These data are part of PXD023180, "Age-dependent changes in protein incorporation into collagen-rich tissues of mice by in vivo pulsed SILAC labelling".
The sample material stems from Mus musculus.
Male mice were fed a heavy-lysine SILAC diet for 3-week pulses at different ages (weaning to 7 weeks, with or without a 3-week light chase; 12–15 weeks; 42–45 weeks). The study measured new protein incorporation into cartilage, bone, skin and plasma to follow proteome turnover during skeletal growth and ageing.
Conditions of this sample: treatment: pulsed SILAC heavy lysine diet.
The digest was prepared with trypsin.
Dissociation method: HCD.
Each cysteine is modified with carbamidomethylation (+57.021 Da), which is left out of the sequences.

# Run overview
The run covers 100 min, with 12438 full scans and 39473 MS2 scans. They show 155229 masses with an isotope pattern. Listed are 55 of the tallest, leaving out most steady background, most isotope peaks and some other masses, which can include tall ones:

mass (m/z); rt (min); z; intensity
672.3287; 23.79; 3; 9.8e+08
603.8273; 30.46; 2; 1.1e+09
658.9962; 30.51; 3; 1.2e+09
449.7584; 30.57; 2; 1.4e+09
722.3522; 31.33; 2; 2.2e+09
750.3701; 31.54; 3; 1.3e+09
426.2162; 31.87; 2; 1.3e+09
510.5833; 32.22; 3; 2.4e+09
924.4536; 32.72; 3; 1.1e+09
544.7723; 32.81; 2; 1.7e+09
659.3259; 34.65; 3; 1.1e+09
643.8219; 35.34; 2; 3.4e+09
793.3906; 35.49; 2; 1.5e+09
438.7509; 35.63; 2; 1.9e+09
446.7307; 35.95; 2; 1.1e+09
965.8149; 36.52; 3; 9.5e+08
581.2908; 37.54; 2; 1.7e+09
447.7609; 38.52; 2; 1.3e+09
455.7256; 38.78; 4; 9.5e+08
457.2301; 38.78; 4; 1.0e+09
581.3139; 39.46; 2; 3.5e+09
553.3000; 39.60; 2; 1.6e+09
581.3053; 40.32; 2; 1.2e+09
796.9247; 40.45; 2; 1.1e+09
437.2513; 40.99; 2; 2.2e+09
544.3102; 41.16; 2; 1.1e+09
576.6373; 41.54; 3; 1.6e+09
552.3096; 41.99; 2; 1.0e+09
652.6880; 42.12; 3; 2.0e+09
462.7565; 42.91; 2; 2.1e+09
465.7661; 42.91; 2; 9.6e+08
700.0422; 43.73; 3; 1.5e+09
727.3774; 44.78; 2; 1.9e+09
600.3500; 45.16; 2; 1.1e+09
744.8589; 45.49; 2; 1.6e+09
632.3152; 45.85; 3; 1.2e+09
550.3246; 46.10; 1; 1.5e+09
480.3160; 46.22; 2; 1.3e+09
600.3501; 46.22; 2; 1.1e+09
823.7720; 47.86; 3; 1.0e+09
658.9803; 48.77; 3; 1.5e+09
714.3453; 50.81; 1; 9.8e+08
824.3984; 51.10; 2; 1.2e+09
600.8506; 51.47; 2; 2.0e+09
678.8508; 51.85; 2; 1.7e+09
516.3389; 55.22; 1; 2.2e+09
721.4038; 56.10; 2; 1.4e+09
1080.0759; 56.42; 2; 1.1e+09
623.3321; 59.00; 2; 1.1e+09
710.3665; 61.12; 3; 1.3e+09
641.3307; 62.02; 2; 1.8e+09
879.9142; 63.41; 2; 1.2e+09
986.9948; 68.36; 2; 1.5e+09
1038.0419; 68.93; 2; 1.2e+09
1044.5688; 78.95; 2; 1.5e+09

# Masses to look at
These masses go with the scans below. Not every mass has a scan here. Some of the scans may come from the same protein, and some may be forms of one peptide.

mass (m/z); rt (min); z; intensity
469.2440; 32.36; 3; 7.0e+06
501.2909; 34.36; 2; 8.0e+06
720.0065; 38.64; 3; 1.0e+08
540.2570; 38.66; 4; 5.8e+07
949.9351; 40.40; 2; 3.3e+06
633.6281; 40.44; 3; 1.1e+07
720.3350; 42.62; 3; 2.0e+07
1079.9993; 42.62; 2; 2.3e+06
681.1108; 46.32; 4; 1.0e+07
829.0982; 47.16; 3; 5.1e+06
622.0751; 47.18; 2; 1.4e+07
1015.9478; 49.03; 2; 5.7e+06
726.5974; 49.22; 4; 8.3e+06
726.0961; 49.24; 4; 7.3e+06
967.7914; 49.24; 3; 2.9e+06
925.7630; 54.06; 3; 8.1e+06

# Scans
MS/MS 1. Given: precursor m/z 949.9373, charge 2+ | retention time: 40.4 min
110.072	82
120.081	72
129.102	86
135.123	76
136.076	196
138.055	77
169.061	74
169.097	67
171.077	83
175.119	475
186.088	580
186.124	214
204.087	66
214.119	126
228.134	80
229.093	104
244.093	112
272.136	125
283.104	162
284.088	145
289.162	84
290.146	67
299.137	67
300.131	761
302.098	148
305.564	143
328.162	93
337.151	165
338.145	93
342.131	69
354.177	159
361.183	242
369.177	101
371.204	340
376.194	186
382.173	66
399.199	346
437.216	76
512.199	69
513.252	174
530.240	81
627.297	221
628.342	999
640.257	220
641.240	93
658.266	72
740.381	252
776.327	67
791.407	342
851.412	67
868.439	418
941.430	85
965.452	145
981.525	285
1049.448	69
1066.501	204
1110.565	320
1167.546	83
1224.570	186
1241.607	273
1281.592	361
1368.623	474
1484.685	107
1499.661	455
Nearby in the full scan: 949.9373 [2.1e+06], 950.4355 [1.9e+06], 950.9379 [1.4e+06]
Potential peptides:
#1 EGDLNEMEIQLNHSNR: high, 99%
Source protein: Myosin-1 (Myh1, Q5SX40) (or a close relative)
Annotation:
110.072	82	immonium H
120.081	72	unknown
129.102	86	unknown
135.123	76	unknown
136.076	196	unknown
138.055	77	unknown
169.061	74	b2-H2O+
169.097	67	unknown
171.077	83	unknown
175.119	475	y1+
186.088	580	unknown
186.124	214	unknown
204.087	66	unknown
214.119	126	unknown
228.134	80	unknown
229.093	104	unknown
244.093	112	unknown
272.136	125	y2-NH3+
283.104	162	unknown
284.088	145	b3-H2O+
289.162	84	y2+
290.146	67	unknown
299.137	67	unknown
300.131	761	unknown
302.098	148	b3+
305.564	143	unknown
328.162	93	unknown
337.151	165	unknown
338.145	93	unknown
342.131	69	unknown
354.177	159	unknown
361.183	242	unknown
369.177	101	unknown
371.204	340	unknown
376.194	186	y3+
382.173	66	unknown
399.199	346	unknown
437.216	76	unknown
512.199	69	b5-NH3+
513.252	174	y4+
530.240	81	unknown
627.297	221	y5+
628.342	999	unknown
640.257	220	b6-H2O+
641.240	93	b6-NH3+
658.266	72	b6+
740.381	252	y6+
776.327	67	unknown
791.407	342	unknown
851.412	67	y7-NH3+
868.439	418	y7+
941.430	85	p-NH3++
965.452	145	unknown
981.525	285	y8+
1049.448	69	unknown
1066.501	204	unknown
1110.565	320	y9+
1167.546	83	unknown
1224.570	186	y10-NH3+
1241.607	273	y10+
1281.592	361	unknown
1368.623	474	b12-H2O+
1484.685	107	y12+
1499.661	455	unknown

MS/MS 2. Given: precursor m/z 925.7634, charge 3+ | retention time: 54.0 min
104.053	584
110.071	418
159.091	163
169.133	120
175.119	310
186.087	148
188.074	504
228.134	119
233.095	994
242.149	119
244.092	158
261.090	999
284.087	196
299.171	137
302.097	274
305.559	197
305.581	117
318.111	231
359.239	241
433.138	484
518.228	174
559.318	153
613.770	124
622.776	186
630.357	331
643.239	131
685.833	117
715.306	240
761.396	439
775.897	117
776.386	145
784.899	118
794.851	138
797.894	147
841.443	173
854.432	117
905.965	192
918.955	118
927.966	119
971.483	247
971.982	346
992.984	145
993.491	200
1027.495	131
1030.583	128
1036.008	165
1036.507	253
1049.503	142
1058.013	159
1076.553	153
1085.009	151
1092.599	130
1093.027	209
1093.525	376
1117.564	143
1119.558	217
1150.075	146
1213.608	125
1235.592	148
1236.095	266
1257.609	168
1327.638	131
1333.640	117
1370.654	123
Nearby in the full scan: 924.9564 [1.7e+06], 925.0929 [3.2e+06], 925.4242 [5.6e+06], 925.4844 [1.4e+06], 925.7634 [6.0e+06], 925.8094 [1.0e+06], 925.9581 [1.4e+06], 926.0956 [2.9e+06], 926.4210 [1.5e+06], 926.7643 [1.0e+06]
Potential peptides:
#1 MEGDLNEMEIQLNHSN(deam)RMAAEALR at M+2: medium, 70%
#2 MEGDLNEMEIQLN(deam)HSNRMAAEALR at M+2: very low, 15%
Source protein: Myosin-1 (Myh1, Q5SX40) (or a close relative)
Annotation for the leading candidate:
104.053	584	immonium M
110.071	418	immonium H
159.091	163	unknown
169.133	120	unknown
175.119	310	y1+
186.087	148	unknown
188.074	504	unknown
228.134	119	int LN
233.095	994	a2+
242.149	119	int IQ
244.092	158	int NE
261.090	999	b2+
284.087	196	int EGD-H2O
299.171	137	unknown
302.097	274	int EGD
305.559	197	unknown
305.581	117	unknown
318.111	231	b3+
359.239	241	y3+
433.138	484	b4+
518.228	174	unknown
559.318	153	y5+
613.770	124	unknown
622.776	186	unknown
630.357	331	y6+
643.239	131	b6-NH3+
685.833	117	y12++
715.306	240	unknown
761.396	439	y7+
775.897	117	unknown
776.386	145	unknown
784.899	118	unknown
794.851	138	unknown
797.894	147	y14-NH3++
841.443	173	unknown
854.432	117	y15-NH3++
905.965	192	unknown
918.955	118	y16-NH3++
927.966	119	unknown
971.483	247	unknown
971.982	346	unknown
992.984	145	y17++
993.491	200	y17++ M+1
1027.495	131	unknown
1030.583	128	unknown
1036.008	165	unknown
1036.507	253	unknown
1049.503	142	unknown
1058.013	159	unknown
1076.553	153	unknown
1085.009	151	unknown
1092.599	130	unknown
1093.027	209	unknown
1093.525	376	unknown
1117.564	143	unknown
1119.558	217	y10+
1150.075	146	unknown
1213.608	125	unknown
1235.592	148	unknown
1236.095	266	unknown
1257.609	168	unknown
1327.638	131	unknown
1333.640	117	unknown
1370.654	123	y12+

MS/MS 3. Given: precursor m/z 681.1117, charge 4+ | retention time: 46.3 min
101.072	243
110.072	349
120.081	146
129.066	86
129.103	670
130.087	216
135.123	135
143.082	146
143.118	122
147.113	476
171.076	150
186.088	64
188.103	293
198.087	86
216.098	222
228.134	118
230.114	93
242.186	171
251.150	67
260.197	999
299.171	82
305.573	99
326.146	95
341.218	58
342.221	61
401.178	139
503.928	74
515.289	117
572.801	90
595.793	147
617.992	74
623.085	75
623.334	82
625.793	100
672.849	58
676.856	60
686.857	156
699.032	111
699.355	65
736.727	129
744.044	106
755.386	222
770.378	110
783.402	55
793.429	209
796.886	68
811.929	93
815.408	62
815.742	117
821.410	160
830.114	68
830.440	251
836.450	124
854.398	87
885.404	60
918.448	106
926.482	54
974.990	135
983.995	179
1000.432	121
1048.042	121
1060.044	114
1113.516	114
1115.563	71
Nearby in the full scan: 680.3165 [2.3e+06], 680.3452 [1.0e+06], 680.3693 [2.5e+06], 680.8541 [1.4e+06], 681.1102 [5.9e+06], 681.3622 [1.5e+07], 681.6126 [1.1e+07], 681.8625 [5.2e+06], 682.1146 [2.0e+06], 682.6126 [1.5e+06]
Potential peptides:
#1 NTQGILKDTQLHLDDALRGQEDLK: high, 99%
Source protein: Myosin-1 (Myh1, Q5SX40) (or a close relative)
Annotation:
101.072	243	immonium Q
110.072	349	immonium H
120.081	146	unknown
129.066	86	unknown
129.103	670	y1-H2O+
130.087	216	y1-NH3+
135.123	135	unknown
143.082	146	unknown
143.118	122	unknown
147.113	476	y1+
171.076	150	unknown
186.088	64	int QG
188.103	293	a2+
198.087	86	b2-H2O+
216.098	222	b2+
228.134	118	unknown
230.114	93	int TQ
242.186	171	y2-H2O+
251.150	67	int LH
260.197	999	y2+
299.171	82	int QGI
305.573	99	unknown
326.146	95	b3-H2O+
341.218	58	unknown
342.221	61	unknown
401.178	139	b4+
503.928	74	y13+++
515.289	117	y9++
572.801	90	y10++
595.793	147	unknown
617.992	74	y16+++
623.085	75	unknown
623.334	82	unknown
625.793	100	unknown
672.849	58	unknown
676.856	60	p-NH3++++
686.857	156	y12++
699.032	111	y18+++
699.355	65	unknown
736.727	129	y19+++
744.044	106	unknown
755.386	222	y13++
770.378	110	unknown
783.402	55	unknown
793.429	209	y21+++
796.886	68	unknown
811.929	93	y14++
815.408	62	unknown
815.742	117	unknown
821.410	160	b22+++
830.114	68	unknown
830.440	251	unknown
836.450	124	unknown
854.398	87	unknown
885.404	60	unknown
918.448	106	unknown
926.482	54	y16++
974.990	135	y17-H2O++
983.995	179	y17++
1000.432	121	unknown
1048.042	121	y18++
1060.044	114	unknown
1113.516	114	unknown
1115.563	71	unknown

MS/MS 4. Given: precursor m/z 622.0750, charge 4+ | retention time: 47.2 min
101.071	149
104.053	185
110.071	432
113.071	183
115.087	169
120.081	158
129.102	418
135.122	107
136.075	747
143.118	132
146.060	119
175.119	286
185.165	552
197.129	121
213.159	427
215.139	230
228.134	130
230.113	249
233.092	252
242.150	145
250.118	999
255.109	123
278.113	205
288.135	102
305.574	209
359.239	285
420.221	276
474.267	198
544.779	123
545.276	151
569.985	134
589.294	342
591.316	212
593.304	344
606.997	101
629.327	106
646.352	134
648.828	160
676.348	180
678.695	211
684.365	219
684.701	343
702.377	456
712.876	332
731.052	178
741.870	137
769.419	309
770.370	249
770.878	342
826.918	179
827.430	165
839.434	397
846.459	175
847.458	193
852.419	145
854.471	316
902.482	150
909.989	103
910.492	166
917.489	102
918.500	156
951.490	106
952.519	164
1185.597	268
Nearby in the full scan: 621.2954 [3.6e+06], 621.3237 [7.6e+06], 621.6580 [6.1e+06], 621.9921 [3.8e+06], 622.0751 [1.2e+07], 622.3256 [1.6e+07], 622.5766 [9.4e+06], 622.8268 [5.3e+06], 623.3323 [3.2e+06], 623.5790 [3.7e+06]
Potential peptides:
#1 NYRN(deam)TQGILKDTQLHLDDALR: low, 60%
#2 N(deam)YRNTQGILKDTQLHLDDALR: very low, 15%
#3 NYRNTQGILKDTQLHLDDALR at M+1: very low, 5%
#4 NYRNTQ(deam)GILKDTQLHLDDALR: very low, 5%
Source protein: Myosin-1 (Myh1, Q5SX40) (or a close relative)
Annotation for the leading candidate:
101.071	149	immonium Q
104.053	185	unknown
110.071	432	immonium H
113.071	183	unknown
115.087	169	unknown
120.081	158	unknown
129.102	418	unknown
135.122	107	unknown
136.075	747	immonium Y
143.118	132	unknown
146.060	119	unknown
175.119	286	y1+
185.165	552	unknown
197.129	121	unknown
213.159	427	unknown
215.139	230	unknown
228.134	130	unknown
230.113	249	int TQ
233.092	252	unknown
242.150	145	int QL
250.118	999	a2+
255.109	123	unknown
278.113	205	b2+
288.135	102	unknown
305.574	209	unknown
359.239	285	y3+
420.221	276	y7++
474.267	198	y4+
544.779	123	unknown
545.276	151	unknown
569.985	134	y15+++
589.294	342	y5+
591.316	212	y10++
593.304	344	unknown
606.997	101	unknown
629.327	106	unknown
646.352	134	y17+++
648.828	160	y11++
676.348	180	unknown
678.695	211	unknown
684.365	219	y6-H2O+
684.701	343	y18+++
702.377	456	y6+
712.876	332	y12++
731.052	178	unknown
741.870	137	unknown
769.419	309	y13++
770.370	249	unknown
770.878	342	unknown
826.918	179	unknown
827.430	165	unknown
839.434	397	y7+
846.459	175	unknown
847.458	193	unknown
852.419	145	unknown
854.471	316	y15++
902.482	150	unknown
909.989	103	y16-NH3++
910.492	166	y16-NH3++ M+1
917.489	102	unknown
918.500	156	y16++
951.490	106	unknown
952.519	164	y8+
1185.597	268	unknown

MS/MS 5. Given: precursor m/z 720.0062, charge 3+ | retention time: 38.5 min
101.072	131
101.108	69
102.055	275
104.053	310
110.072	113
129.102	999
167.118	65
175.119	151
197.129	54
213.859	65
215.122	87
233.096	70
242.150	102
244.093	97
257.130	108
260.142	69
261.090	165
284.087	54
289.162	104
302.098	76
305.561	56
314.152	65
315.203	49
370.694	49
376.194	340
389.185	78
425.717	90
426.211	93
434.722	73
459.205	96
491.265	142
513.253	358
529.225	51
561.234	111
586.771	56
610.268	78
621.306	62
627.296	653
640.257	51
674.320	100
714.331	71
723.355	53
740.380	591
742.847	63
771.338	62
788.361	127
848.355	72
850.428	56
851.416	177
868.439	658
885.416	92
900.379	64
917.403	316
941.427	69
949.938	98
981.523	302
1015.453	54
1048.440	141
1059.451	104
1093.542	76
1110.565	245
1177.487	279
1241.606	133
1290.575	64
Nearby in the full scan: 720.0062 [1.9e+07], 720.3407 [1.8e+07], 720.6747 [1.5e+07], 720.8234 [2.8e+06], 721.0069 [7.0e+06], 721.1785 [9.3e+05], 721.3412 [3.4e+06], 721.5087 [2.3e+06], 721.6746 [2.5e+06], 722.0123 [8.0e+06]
Compared with scan 1, this peptide measures about 259.14 Da heavier. Recurring here: that scan's y3+, y4+, y5+, y6+, y7+, y8+, y9+ and y10+. Moved by the same mass: scan 1's b3+ to 561.234 (b5+ here), b6+ to 917.403 (b8+ here).
Potential peptides:
#1 KMEGDLNEMEIQLNHSNR: high, 99%
Source protein: Myosin-1 (Myh1, Q5SX40) (or a close relative)
Annotation:
101.072	131	immonium Q
101.108	69	a1+
102.055	275	immonium E
104.053	310	immonium M
110.072	113	immonium H
129.102	999	unknown
167.118	65	unknown
175.119	151	y1+
197.129	54	unknown
213.859	65	unknown
215.122	87	unknown
233.096	70	int ME-CO
242.150	102	int IQ
244.093	97	int NE
257.130	108	y4++
260.142	69	b2+
261.090	165	int ME
284.087	54	int EGD-H2O
289.162	104	y2+
302.098	76	int EGD
305.561	56	unknown
314.152	65	y5++
315.203	49	unknown
370.694	49	y6++
376.194	340	y3+
389.185	78	b3+
425.717	90	y7-H2O++
426.211	93	y7-NH3++
434.722	73	y7++
459.205	96	b8++
491.265	142	y8++
513.253	358	y4+
529.225	51	unknown
561.234	111	b5+
586.771	56	unknown
610.268	78	y5-NH3+
621.306	62	y10++
627.296	653	y5+
640.257	51	unknown
674.320	100	b6+
714.331	71	p-NH3+++
723.355	53	y6-NH3+
740.380	591	y6+
742.847	63	y12++
771.338	62	b7-NH3+
788.361	127	b7+
848.355	72	unknown
850.428	56	y7-H2O+
851.416	177	y7-NH3+
868.439	658	y7+
885.416	92	y15++
900.379	64	b8-NH3+
917.403	316	b8+
941.427	69	y16-NH3++
949.938	98	y16++
981.523	302	y8+
1015.453	54	y17++
1048.440	141	b9+
1059.451	104	unknown
1093.542	76	y9-NH3+
1110.565	245	y9+
1177.487	279	b10+
1241.606	133	y10+
1290.575	64	b11+

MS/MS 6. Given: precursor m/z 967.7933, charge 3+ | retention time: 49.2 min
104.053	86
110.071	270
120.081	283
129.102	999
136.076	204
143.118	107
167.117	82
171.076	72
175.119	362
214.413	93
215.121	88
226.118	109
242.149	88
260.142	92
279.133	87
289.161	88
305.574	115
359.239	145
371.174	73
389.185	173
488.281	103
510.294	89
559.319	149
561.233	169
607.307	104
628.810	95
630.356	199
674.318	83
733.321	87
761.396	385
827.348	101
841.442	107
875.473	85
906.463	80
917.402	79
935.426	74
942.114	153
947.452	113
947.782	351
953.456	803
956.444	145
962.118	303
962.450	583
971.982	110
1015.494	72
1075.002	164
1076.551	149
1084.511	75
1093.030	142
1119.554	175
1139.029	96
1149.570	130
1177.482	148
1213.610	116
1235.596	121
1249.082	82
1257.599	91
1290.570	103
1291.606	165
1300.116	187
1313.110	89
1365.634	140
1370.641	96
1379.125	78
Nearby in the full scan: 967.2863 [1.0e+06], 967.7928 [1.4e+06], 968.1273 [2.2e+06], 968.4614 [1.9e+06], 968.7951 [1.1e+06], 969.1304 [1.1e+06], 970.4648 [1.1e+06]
Compared with scan 5, this peptide measures about 743.36 Da heavier. Recurring here: scan 5's b2+, b3+, b5+, b6+, b8+, b10+, b11+ and y1+. Moved by the same mass, divided by the ion's charge: that scan's y3+ to 1119.554 (y10+ here), y4++ to 628.810 (y11++ here).
Potential peptides:
#1 KMEGDLNEMEIQLNHSNR(cit)MAAEALR: high, 99%
Source protein: Myosin-1 (Myh1, Q5SX40) (or a close relative)
Annotation:
104.053	86	immonium M
110.071	270	immonium H
120.081	283	unknown
129.102	999	unknown
136.076	204	unknown
143.118	107	unknown
167.117	82	unknown
171.076	72	unknown
175.119	362	y1+
214.413	93	unknown
215.121	88	unknown
226.118	109	unknown
242.149	88	unknown
260.142	92	b2+
279.133	87	unknown
289.161	88	unknown
305.574	115	unknown
359.239	145	y3+
371.174	73	b3-H2O+
389.185	173	b3+
488.281	103	y4+
510.294	89	unknown
559.319	149	y5+
561.233	169	b5+
607.307	104	unknown
628.810	95	y11++
630.356	199	y6+
674.318	83	b6+
733.321	87	unknown
761.396	385	y7+
827.348	101	unknown
841.442	107	unknown
875.473	85	unknown
906.463	80	unknown
917.402	79	b8+
935.426	74	b16++
942.114	153	unknown
947.452	113	unknown
947.782	351	unknown
953.456	803	unknown
956.444	145	unknown
962.118	303	p-NH3+++
962.450	583	p-NH3+++ M+1
971.982	110	unknown
1015.494	72	y9-NH3+
1075.002	164	unknown
1076.551	149	unknown
1084.511	75	unknown
1093.030	142	unknown
1119.554	175	y10+
1139.029	96	unknown
1149.570	130	unknown
1177.482	148	b10+
1213.610	116	unknown
1235.596	121	unknown
1249.082	82	unknown
1257.599	91	unknown
1290.570	103	b11+
1291.606	165	unknown
1300.116	187	unknown
1313.110	89	y23-NH3++
1365.634	140	unknown
1370.641	96	unknown
1379.125	78	unknown

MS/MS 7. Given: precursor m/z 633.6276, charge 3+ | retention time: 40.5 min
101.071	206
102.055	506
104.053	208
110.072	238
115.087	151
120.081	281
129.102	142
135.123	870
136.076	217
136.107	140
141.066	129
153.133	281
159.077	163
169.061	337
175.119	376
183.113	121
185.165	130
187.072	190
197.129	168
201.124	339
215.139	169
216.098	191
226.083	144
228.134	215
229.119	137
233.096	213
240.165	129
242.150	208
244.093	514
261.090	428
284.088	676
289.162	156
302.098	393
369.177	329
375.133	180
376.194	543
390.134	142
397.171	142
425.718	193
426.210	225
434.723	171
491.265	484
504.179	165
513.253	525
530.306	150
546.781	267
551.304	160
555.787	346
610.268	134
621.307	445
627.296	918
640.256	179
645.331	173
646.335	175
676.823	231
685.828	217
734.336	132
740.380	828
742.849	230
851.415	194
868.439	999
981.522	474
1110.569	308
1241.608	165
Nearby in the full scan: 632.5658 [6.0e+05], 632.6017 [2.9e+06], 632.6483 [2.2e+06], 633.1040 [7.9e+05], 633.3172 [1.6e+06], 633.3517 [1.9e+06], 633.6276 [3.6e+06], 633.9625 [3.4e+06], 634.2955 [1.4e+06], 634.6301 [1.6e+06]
Same neutral mass as scan 1, at another charge and at about the same time. Recurring here: that scan's y3+, y4+, y5+, y6+, y7+, y8+, y9+ and y10+.
Potential peptides:
#1 EGDLNEMEIQLNHSNR: high, 99%
Source protein: Myosin-1 (Myh1, Q5SX40) (or a close relative)
Annotation:
101.071	206	immonium Q
102.055	506	a1+
104.053	208	immonium M
110.072	238	immonium H
115.087	151	unknown
120.081	281	unknown
129.102	142	unknown
135.123	870	unknown
136.076	217	unknown
136.107	140	unknown
141.066	129	unknown
153.133	281	unknown
159.077	163	a2+
169.061	337	b2-H2O+
175.119	376	y1+
183.113	121	unknown
185.165	130	unknown
187.072	190	b2+
197.129	168	unknown
201.124	339	int DL-CO
215.139	169	unknown
216.098	191	int NE-CO
226.083	144	int NE-H2O
228.134	215	int LN
229.119	137	int DL
233.096	213	int EM-CO
240.165	129	unknown
242.150	208	int IQ
244.093	514	int NE
261.090	428	int EM
284.088	676	b3-H2O+
289.162	156	y2+
302.098	393	b3+
369.177	329	unknown
375.133	180	int NEM
376.194	543	y3+
390.134	142	int EME
397.171	142	b4-H2O+
425.718	193	y7-H2O++
426.210	225	y7-NH3++
434.723	171	y7++
491.265	484	y8++
504.179	165	int NEME
513.253	525	y4+
530.306	150	unknown
546.781	267	y9-H2O++
551.304	160	unknown
555.787	346	y9++
610.268	134	y5-NH3+
621.307	445	y10++
627.296	918	y5+
640.256	179	b6-H2O+
645.331	173	unknown
646.335	175	unknown
676.823	231	y11-H2O++
685.828	217	y11++
734.336	132	y12-NH3++
740.380	828	y6+
742.849	230	y12++
851.415	194	y7-NH3+
868.439	999	y7+
981.522	474	y8+
1110.569	308	y9+
1241.608	165	y10+

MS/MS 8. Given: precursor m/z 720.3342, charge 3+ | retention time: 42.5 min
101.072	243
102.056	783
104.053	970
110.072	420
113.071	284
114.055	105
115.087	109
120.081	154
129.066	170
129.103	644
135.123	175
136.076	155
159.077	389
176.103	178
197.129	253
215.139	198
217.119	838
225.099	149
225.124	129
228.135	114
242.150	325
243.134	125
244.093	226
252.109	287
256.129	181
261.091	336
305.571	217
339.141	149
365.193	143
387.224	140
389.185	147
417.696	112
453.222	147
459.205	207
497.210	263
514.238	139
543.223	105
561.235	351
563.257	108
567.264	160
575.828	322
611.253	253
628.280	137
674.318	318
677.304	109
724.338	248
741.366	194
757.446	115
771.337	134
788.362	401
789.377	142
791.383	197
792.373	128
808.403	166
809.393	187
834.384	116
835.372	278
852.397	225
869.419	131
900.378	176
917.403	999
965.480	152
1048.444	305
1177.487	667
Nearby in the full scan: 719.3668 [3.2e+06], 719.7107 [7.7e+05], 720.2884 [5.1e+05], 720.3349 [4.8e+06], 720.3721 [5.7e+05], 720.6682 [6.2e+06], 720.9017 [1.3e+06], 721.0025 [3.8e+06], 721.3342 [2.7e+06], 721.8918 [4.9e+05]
Against scan 5, the neutral mass is about 0.98 Da heavier. The peaks in common include that scan's b3+, b5+, b6+, b7+, b8+, b8++, b9+ and b10+. Moved by the same mass: scan 5's y1+ to 176.103, y4+ to 514.238, y5+ to 628.280, y6+ to 741.366, y7+ to 869.419.
Potential peptides:
#1 KMEGDLNEMEIQLNHSNR(cit): fairly high, 90%
Source protein: Myosin-1 (Myh1, Q5SX40) (or a close relative)
Annotation:
101.072	243	immonium Q
102.056	783	immonium E
104.053	970	immonium M
110.072	420	immonium H
113.071	284	unknown
114.055	105	unknown
115.087	109	unknown
120.081	154	unknown
129.066	170	unknown
129.103	644	unknown
135.123	175	unknown
136.076	155	unknown
159.077	389	y1-NH3+
176.103	178	y1+
197.129	253	unknown
215.139	198	int EI-CO
217.119	838	unknown
225.099	149	int HS
225.124	129	int EI-H2O
228.135	114	int LN
242.150	325	int IQ
243.134	125	int EI
244.093	226	int NE
252.109	287	int NH
256.129	181	unknown
261.091	336	int ME
305.571	217	unknown
339.141	149	int NHS
365.193	143	int LNH
387.224	140	unknown
389.185	147	b3+
417.696	112	unknown
453.222	147	unknown
459.205	207	b8++
497.210	263	y4-NH3+
514.238	139	y4+
543.223	105	b5-H2O+
561.235	351	b5+
563.257	108	unknown
567.264	160	unknown
575.828	322	unknown
611.253	253	y5-NH3+
628.280	137	y5+
674.318	318	b6+
677.304	109	unknown
724.338	248	y6-NH3+
741.366	194	y6+
757.446	115	unknown
771.337	134	b7-NH3+
788.362	401	b7+
789.377	142	unknown
791.383	197	unknown
792.373	128	unknown
808.403	166	unknown
809.393	187	unknown
834.384	116	unknown
835.372	278	unknown
852.397	225	y7-NH3+
869.419	131	y7+
900.378	176	b8-NH3+
917.403	999	b8+
965.480	152	y8-NH3+
1048.444	305	b9+
1177.487	667	b10+

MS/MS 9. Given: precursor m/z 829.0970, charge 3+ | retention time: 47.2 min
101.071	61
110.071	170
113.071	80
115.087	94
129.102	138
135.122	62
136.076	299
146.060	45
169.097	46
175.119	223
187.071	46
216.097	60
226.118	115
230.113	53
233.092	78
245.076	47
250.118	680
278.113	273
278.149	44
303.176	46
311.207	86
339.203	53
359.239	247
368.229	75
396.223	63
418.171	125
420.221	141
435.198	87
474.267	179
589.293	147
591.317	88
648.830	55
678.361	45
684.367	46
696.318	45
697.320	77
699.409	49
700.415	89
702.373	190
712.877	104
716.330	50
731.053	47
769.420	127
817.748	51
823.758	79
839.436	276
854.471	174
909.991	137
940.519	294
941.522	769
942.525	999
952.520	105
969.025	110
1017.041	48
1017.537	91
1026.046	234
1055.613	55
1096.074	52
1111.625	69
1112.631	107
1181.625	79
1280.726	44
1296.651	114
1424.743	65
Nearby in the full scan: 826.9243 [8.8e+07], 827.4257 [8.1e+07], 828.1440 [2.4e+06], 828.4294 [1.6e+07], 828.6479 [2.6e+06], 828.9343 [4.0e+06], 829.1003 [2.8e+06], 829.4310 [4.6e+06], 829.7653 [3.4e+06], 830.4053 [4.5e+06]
Potential peptides:
#1 N(deam)YRNTQGILKDTQLHLDDALR: fairly high, 85%
#2 none of these: very low, 15%
Source protein: Myosin-1 (Myh1, Q5SX40) (or a close relative)
Annotation:
101.071	61	immonium Q
110.071	170	immonium H
113.071	80	unknown
115.087	94	unknown
129.102	138	unknown
135.122	62	unknown
136.076	299	immonium Y
146.060	45	unknown
169.097	46	unknown
175.119	223	y1+
187.071	46	int DA
216.097	60	int NT
226.118	115	unknown
230.113	53	int TQ
233.092	78	unknown
245.076	47	unknown
250.118	680	unknown
278.113	273	unknown
278.149	44	unknown
303.176	46	unknown
311.207	86	unknown
339.203	53	unknown
359.239	247	y3+
368.229	75	unknown
396.223	63	unknown
418.171	125	b3-NH3+
420.221	141	y7++
435.198	87	b3+
474.267	179	y4+
589.293	147	y5+
591.317	88	y10++
648.830	55	y11++
678.361	45	unknown
684.367	46	y6-H2O+
696.318	45	unknown
697.320	77	unknown
699.409	49	unknown
700.415	89	unknown
702.373	190	y6+
712.877	104	y12++
716.330	50	unknown
731.053	47	unknown
769.420	127	y13++
817.748	51	unknown
823.758	79	unknown
839.436	276	y7+
854.471	174	y15++
909.991	137	y16-NH3++
940.519	294	unknown
941.522	769	unknown
942.525	999	unknown
952.520	105	y8+
969.025	110	y17++
1017.041	48	y18-H2O++
1017.537	91	y18-NH3++
1026.046	234	y18++
1055.613	55	unknown
1096.074	52	unknown
1111.625	69	unknown
1112.631	107	unknown
1181.625	79	y10+
1280.726	44	unknown
1296.651	114	y11+
1424.743	65	y12+

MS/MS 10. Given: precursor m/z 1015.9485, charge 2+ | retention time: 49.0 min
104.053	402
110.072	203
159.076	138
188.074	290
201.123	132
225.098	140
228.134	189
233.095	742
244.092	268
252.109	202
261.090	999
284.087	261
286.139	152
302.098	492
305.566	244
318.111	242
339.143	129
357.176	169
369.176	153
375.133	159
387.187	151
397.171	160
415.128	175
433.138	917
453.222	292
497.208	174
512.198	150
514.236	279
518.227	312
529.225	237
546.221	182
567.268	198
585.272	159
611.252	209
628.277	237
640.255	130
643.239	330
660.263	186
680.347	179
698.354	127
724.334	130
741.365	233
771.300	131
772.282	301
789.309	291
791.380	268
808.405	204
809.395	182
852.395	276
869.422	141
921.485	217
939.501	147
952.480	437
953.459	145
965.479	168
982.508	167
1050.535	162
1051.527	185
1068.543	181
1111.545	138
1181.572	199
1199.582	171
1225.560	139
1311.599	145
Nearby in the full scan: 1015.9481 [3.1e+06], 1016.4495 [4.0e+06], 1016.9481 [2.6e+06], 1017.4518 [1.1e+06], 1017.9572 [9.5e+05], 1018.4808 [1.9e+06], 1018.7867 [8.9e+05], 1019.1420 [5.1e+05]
Relative to scan 8, the neutral mass is about 128.10 Da lighter. Recurring here: that scan's y4+, y5+, y6+ and y7+. Shifted by that mass: scan 8's b3+ to 261.090 (b2+ here), b5+ to 433.138 (b4+ here), b6+ to 546.221 (b5+ here), b7+ to 660.263 (b6+ here), b8+ to 789.309 (b7+ here).
Potential peptides:
#1 MEGDLNEMEIQLNHSNR(cit): fairly high, 90%
Source protein: Myosin-1 (Myh1, Q5SX40) (or a close relative)
Annotation:
104.053	402	immonium M
110.072	203	immonium H
159.076	138	y1-NH3+
188.074	290	unknown
201.123	132	unknown
225.098	140	int HS
228.134	189	int LN
233.095	742	a2+
244.092	268	int NE
252.109	202	int NH
261.090	999	b2+
284.087	261	int EGD-H2O
286.139	152	int GDL
302.098	492	int EGD
305.566	244	unknown
318.111	242	b3+
339.143	129	int NHS
357.176	169	int LNE
369.176	153	unknown
375.133	159	int NEM
387.187	151	unknown
397.171	160	unknown
415.128	175	b4-H2O+
433.138	917	b4+
453.222	292	unknown
497.208	174	y4-NH3+
512.198	150	unknown
514.236	279	y4+
518.227	312	a5+
529.225	237	unknown
546.221	182	b5+
567.268	198	unknown
585.272	159	unknown
611.252	209	y5-NH3+
628.277	237	y5+
640.255	130	unknown
643.239	330	b6-NH3+
660.263	186	b6+
680.347	179	unknown
698.354	127	unknown
724.334	130	y6-NH3+
741.365	233	y6+
771.300	131	b7-H2O+
772.282	301	b7-NH3+
789.309	291	b7+
791.380	268	unknown
808.405	204	unknown
809.395	182	unknown
852.395	276	y7-NH3+
869.422	141	y7+
921.485	217	unknown
939.501	147	unknown
952.480	437	unknown
953.459	145	unknown
965.479	168	y8-NH3+
982.508	167	y8+
1050.535	162	unknown
1051.527	185	unknown
1068.543	181	unknown
1111.545	138	y9+
1181.572	199	unknown
1199.582	171	unknown
1225.560	139	y10-NH3+
1311.599	145	unknown

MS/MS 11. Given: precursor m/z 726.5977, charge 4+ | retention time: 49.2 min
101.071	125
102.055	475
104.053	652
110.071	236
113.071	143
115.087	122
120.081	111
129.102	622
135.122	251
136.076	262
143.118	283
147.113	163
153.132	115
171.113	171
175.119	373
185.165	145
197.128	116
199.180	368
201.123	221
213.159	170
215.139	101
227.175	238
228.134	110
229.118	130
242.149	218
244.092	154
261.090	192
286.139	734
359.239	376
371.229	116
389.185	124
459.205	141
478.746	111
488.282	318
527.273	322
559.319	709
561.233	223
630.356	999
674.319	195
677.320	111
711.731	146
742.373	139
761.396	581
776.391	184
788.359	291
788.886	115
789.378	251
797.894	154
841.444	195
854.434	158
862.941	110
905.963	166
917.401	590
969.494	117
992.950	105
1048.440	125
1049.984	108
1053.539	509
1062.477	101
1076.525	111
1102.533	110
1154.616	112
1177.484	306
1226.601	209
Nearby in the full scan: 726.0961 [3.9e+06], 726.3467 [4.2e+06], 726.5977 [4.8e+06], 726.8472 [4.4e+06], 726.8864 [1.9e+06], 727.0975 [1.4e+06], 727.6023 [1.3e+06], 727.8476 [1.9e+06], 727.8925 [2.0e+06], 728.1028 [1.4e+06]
Potential peptides:
#1 KMEGDLNEMEIQLNHSN(deam)RMAAEALR at M+2: low, 60%
#2 KMEGDLNEMEIQLN(deam)HSNRMAAEALR at M+2: very low, 30%
Source protein: Myosin-1 (Myh1, Q5SX40) (or a close relative)
Annotation for the leading candidate:
101.071	125	immonium Q
102.055	475	immonium E
104.053	652	immonium M
110.071	236	immonium H
113.071	143	unknown
115.087	122	unknown
120.081	111	unknown
129.102	622	unknown
135.122	251	unknown
136.076	262	unknown
143.118	283	unknown
147.113	163	unknown
153.132	115	unknown
171.113	171	unknown
175.119	373	y1+
185.165	145	unknown
197.128	116	unknown
199.180	368	unknown
201.123	221	int DL-CO
213.159	170	unknown
215.139	101	unknown
227.175	238	unknown
228.134	110	int LN
229.118	130	int DL
242.149	218	int IQ
244.092	154	int NE
261.090	192	int ME
286.139	734	int GDL
359.239	376	y3+
371.229	116	unknown
389.185	124	b3+
459.205	141	b8++
478.746	111	unknown
488.282	318	y4+
527.273	322	unknown
559.319	709	y5+
561.233	223	b5+
630.356	999	y6+
674.319	195	b6+
677.320	111	y12-NH3++
711.731	146	unknown
742.373	139	y13++
761.396	581	y7+
776.391	184	unknown
788.359	291	b7+
788.886	115	unknown
789.378	251	unknown
797.894	154	y14-NH3++
841.444	195	unknown
854.434	158	y15-NH3++
862.941	110	y15++
905.963	166	unknown
917.401	590	b8+
969.494	117	unknown
992.950	105	unknown
1048.440	125	b9+
1049.984	108	unknown
1053.539	509	unknown
1062.477	101	b18-NH3++
1076.525	111	unknown
1102.533	110	y10-NH3+
1154.616	112	unknown
1177.484	306	b10+
1226.601	209	unknown

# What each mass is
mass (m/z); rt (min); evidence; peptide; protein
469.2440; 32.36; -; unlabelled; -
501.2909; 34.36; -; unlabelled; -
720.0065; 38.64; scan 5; KMEGDLNEMEIQLNHSNR; Myh1 (or a close relative)
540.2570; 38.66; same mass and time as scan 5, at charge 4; KMEGDLNEMEIQLNHSNR; Myh1 (or a close relative)
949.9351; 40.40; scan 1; EGDLNEMEIQLNHSNR; Myh1 (or a close relative)
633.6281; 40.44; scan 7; EGDLNEMEIQLNHSNR; Myh1 (or a close relative)
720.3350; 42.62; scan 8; KMEGDLNEMEIQLNHSNR(cit); Myh1 (or a close relative)
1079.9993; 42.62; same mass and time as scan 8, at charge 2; KMEGDLNEMEIQLNHSNR(cit); Myh1 (or a close relative)
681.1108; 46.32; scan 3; NTQGILKDTQLHLDDALRGQEDLK; Myh1 (or a close relative)
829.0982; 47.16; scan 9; N(deam)YRNTQGILKDTQLHLDDALR; Myh1 (or a close relative)
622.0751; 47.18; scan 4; NYRN(deam)TQGILKDTQLHLDDALR (uncertain); Myh1 (or a close relative)
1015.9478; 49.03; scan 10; MEGDLNEMEIQLNHSNR(cit); Myh1 (or a close relative)
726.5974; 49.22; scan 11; KMEGDLNEMEIQLNHSN(deam)RMAAEALR at M+2 (uncertain); Myh1 (or a close relative)
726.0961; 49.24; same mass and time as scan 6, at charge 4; KMEGDLNEMEIQLNHSNR(cit)MAAEALR; Myh1 (or a close relative)
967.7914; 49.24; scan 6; KMEGDLNEMEIQLNHSNR(cit)MAAEALR; Myh1 (or a close relative)
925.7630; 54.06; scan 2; MEGDLNEMEIQLNHSN(deam)RMAAEALR at M+2 (uncertain); Myh1 (or a close relative)

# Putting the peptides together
- Scans 1, 2, 3, 4, 5, 6, 7, 8, 9, 10 and 11: 7 peptides of Myosin-1 (Myh1, Q5SX40). These scans cover residues 1624-1675 of its 1942 residues. Each could also come from a close relative.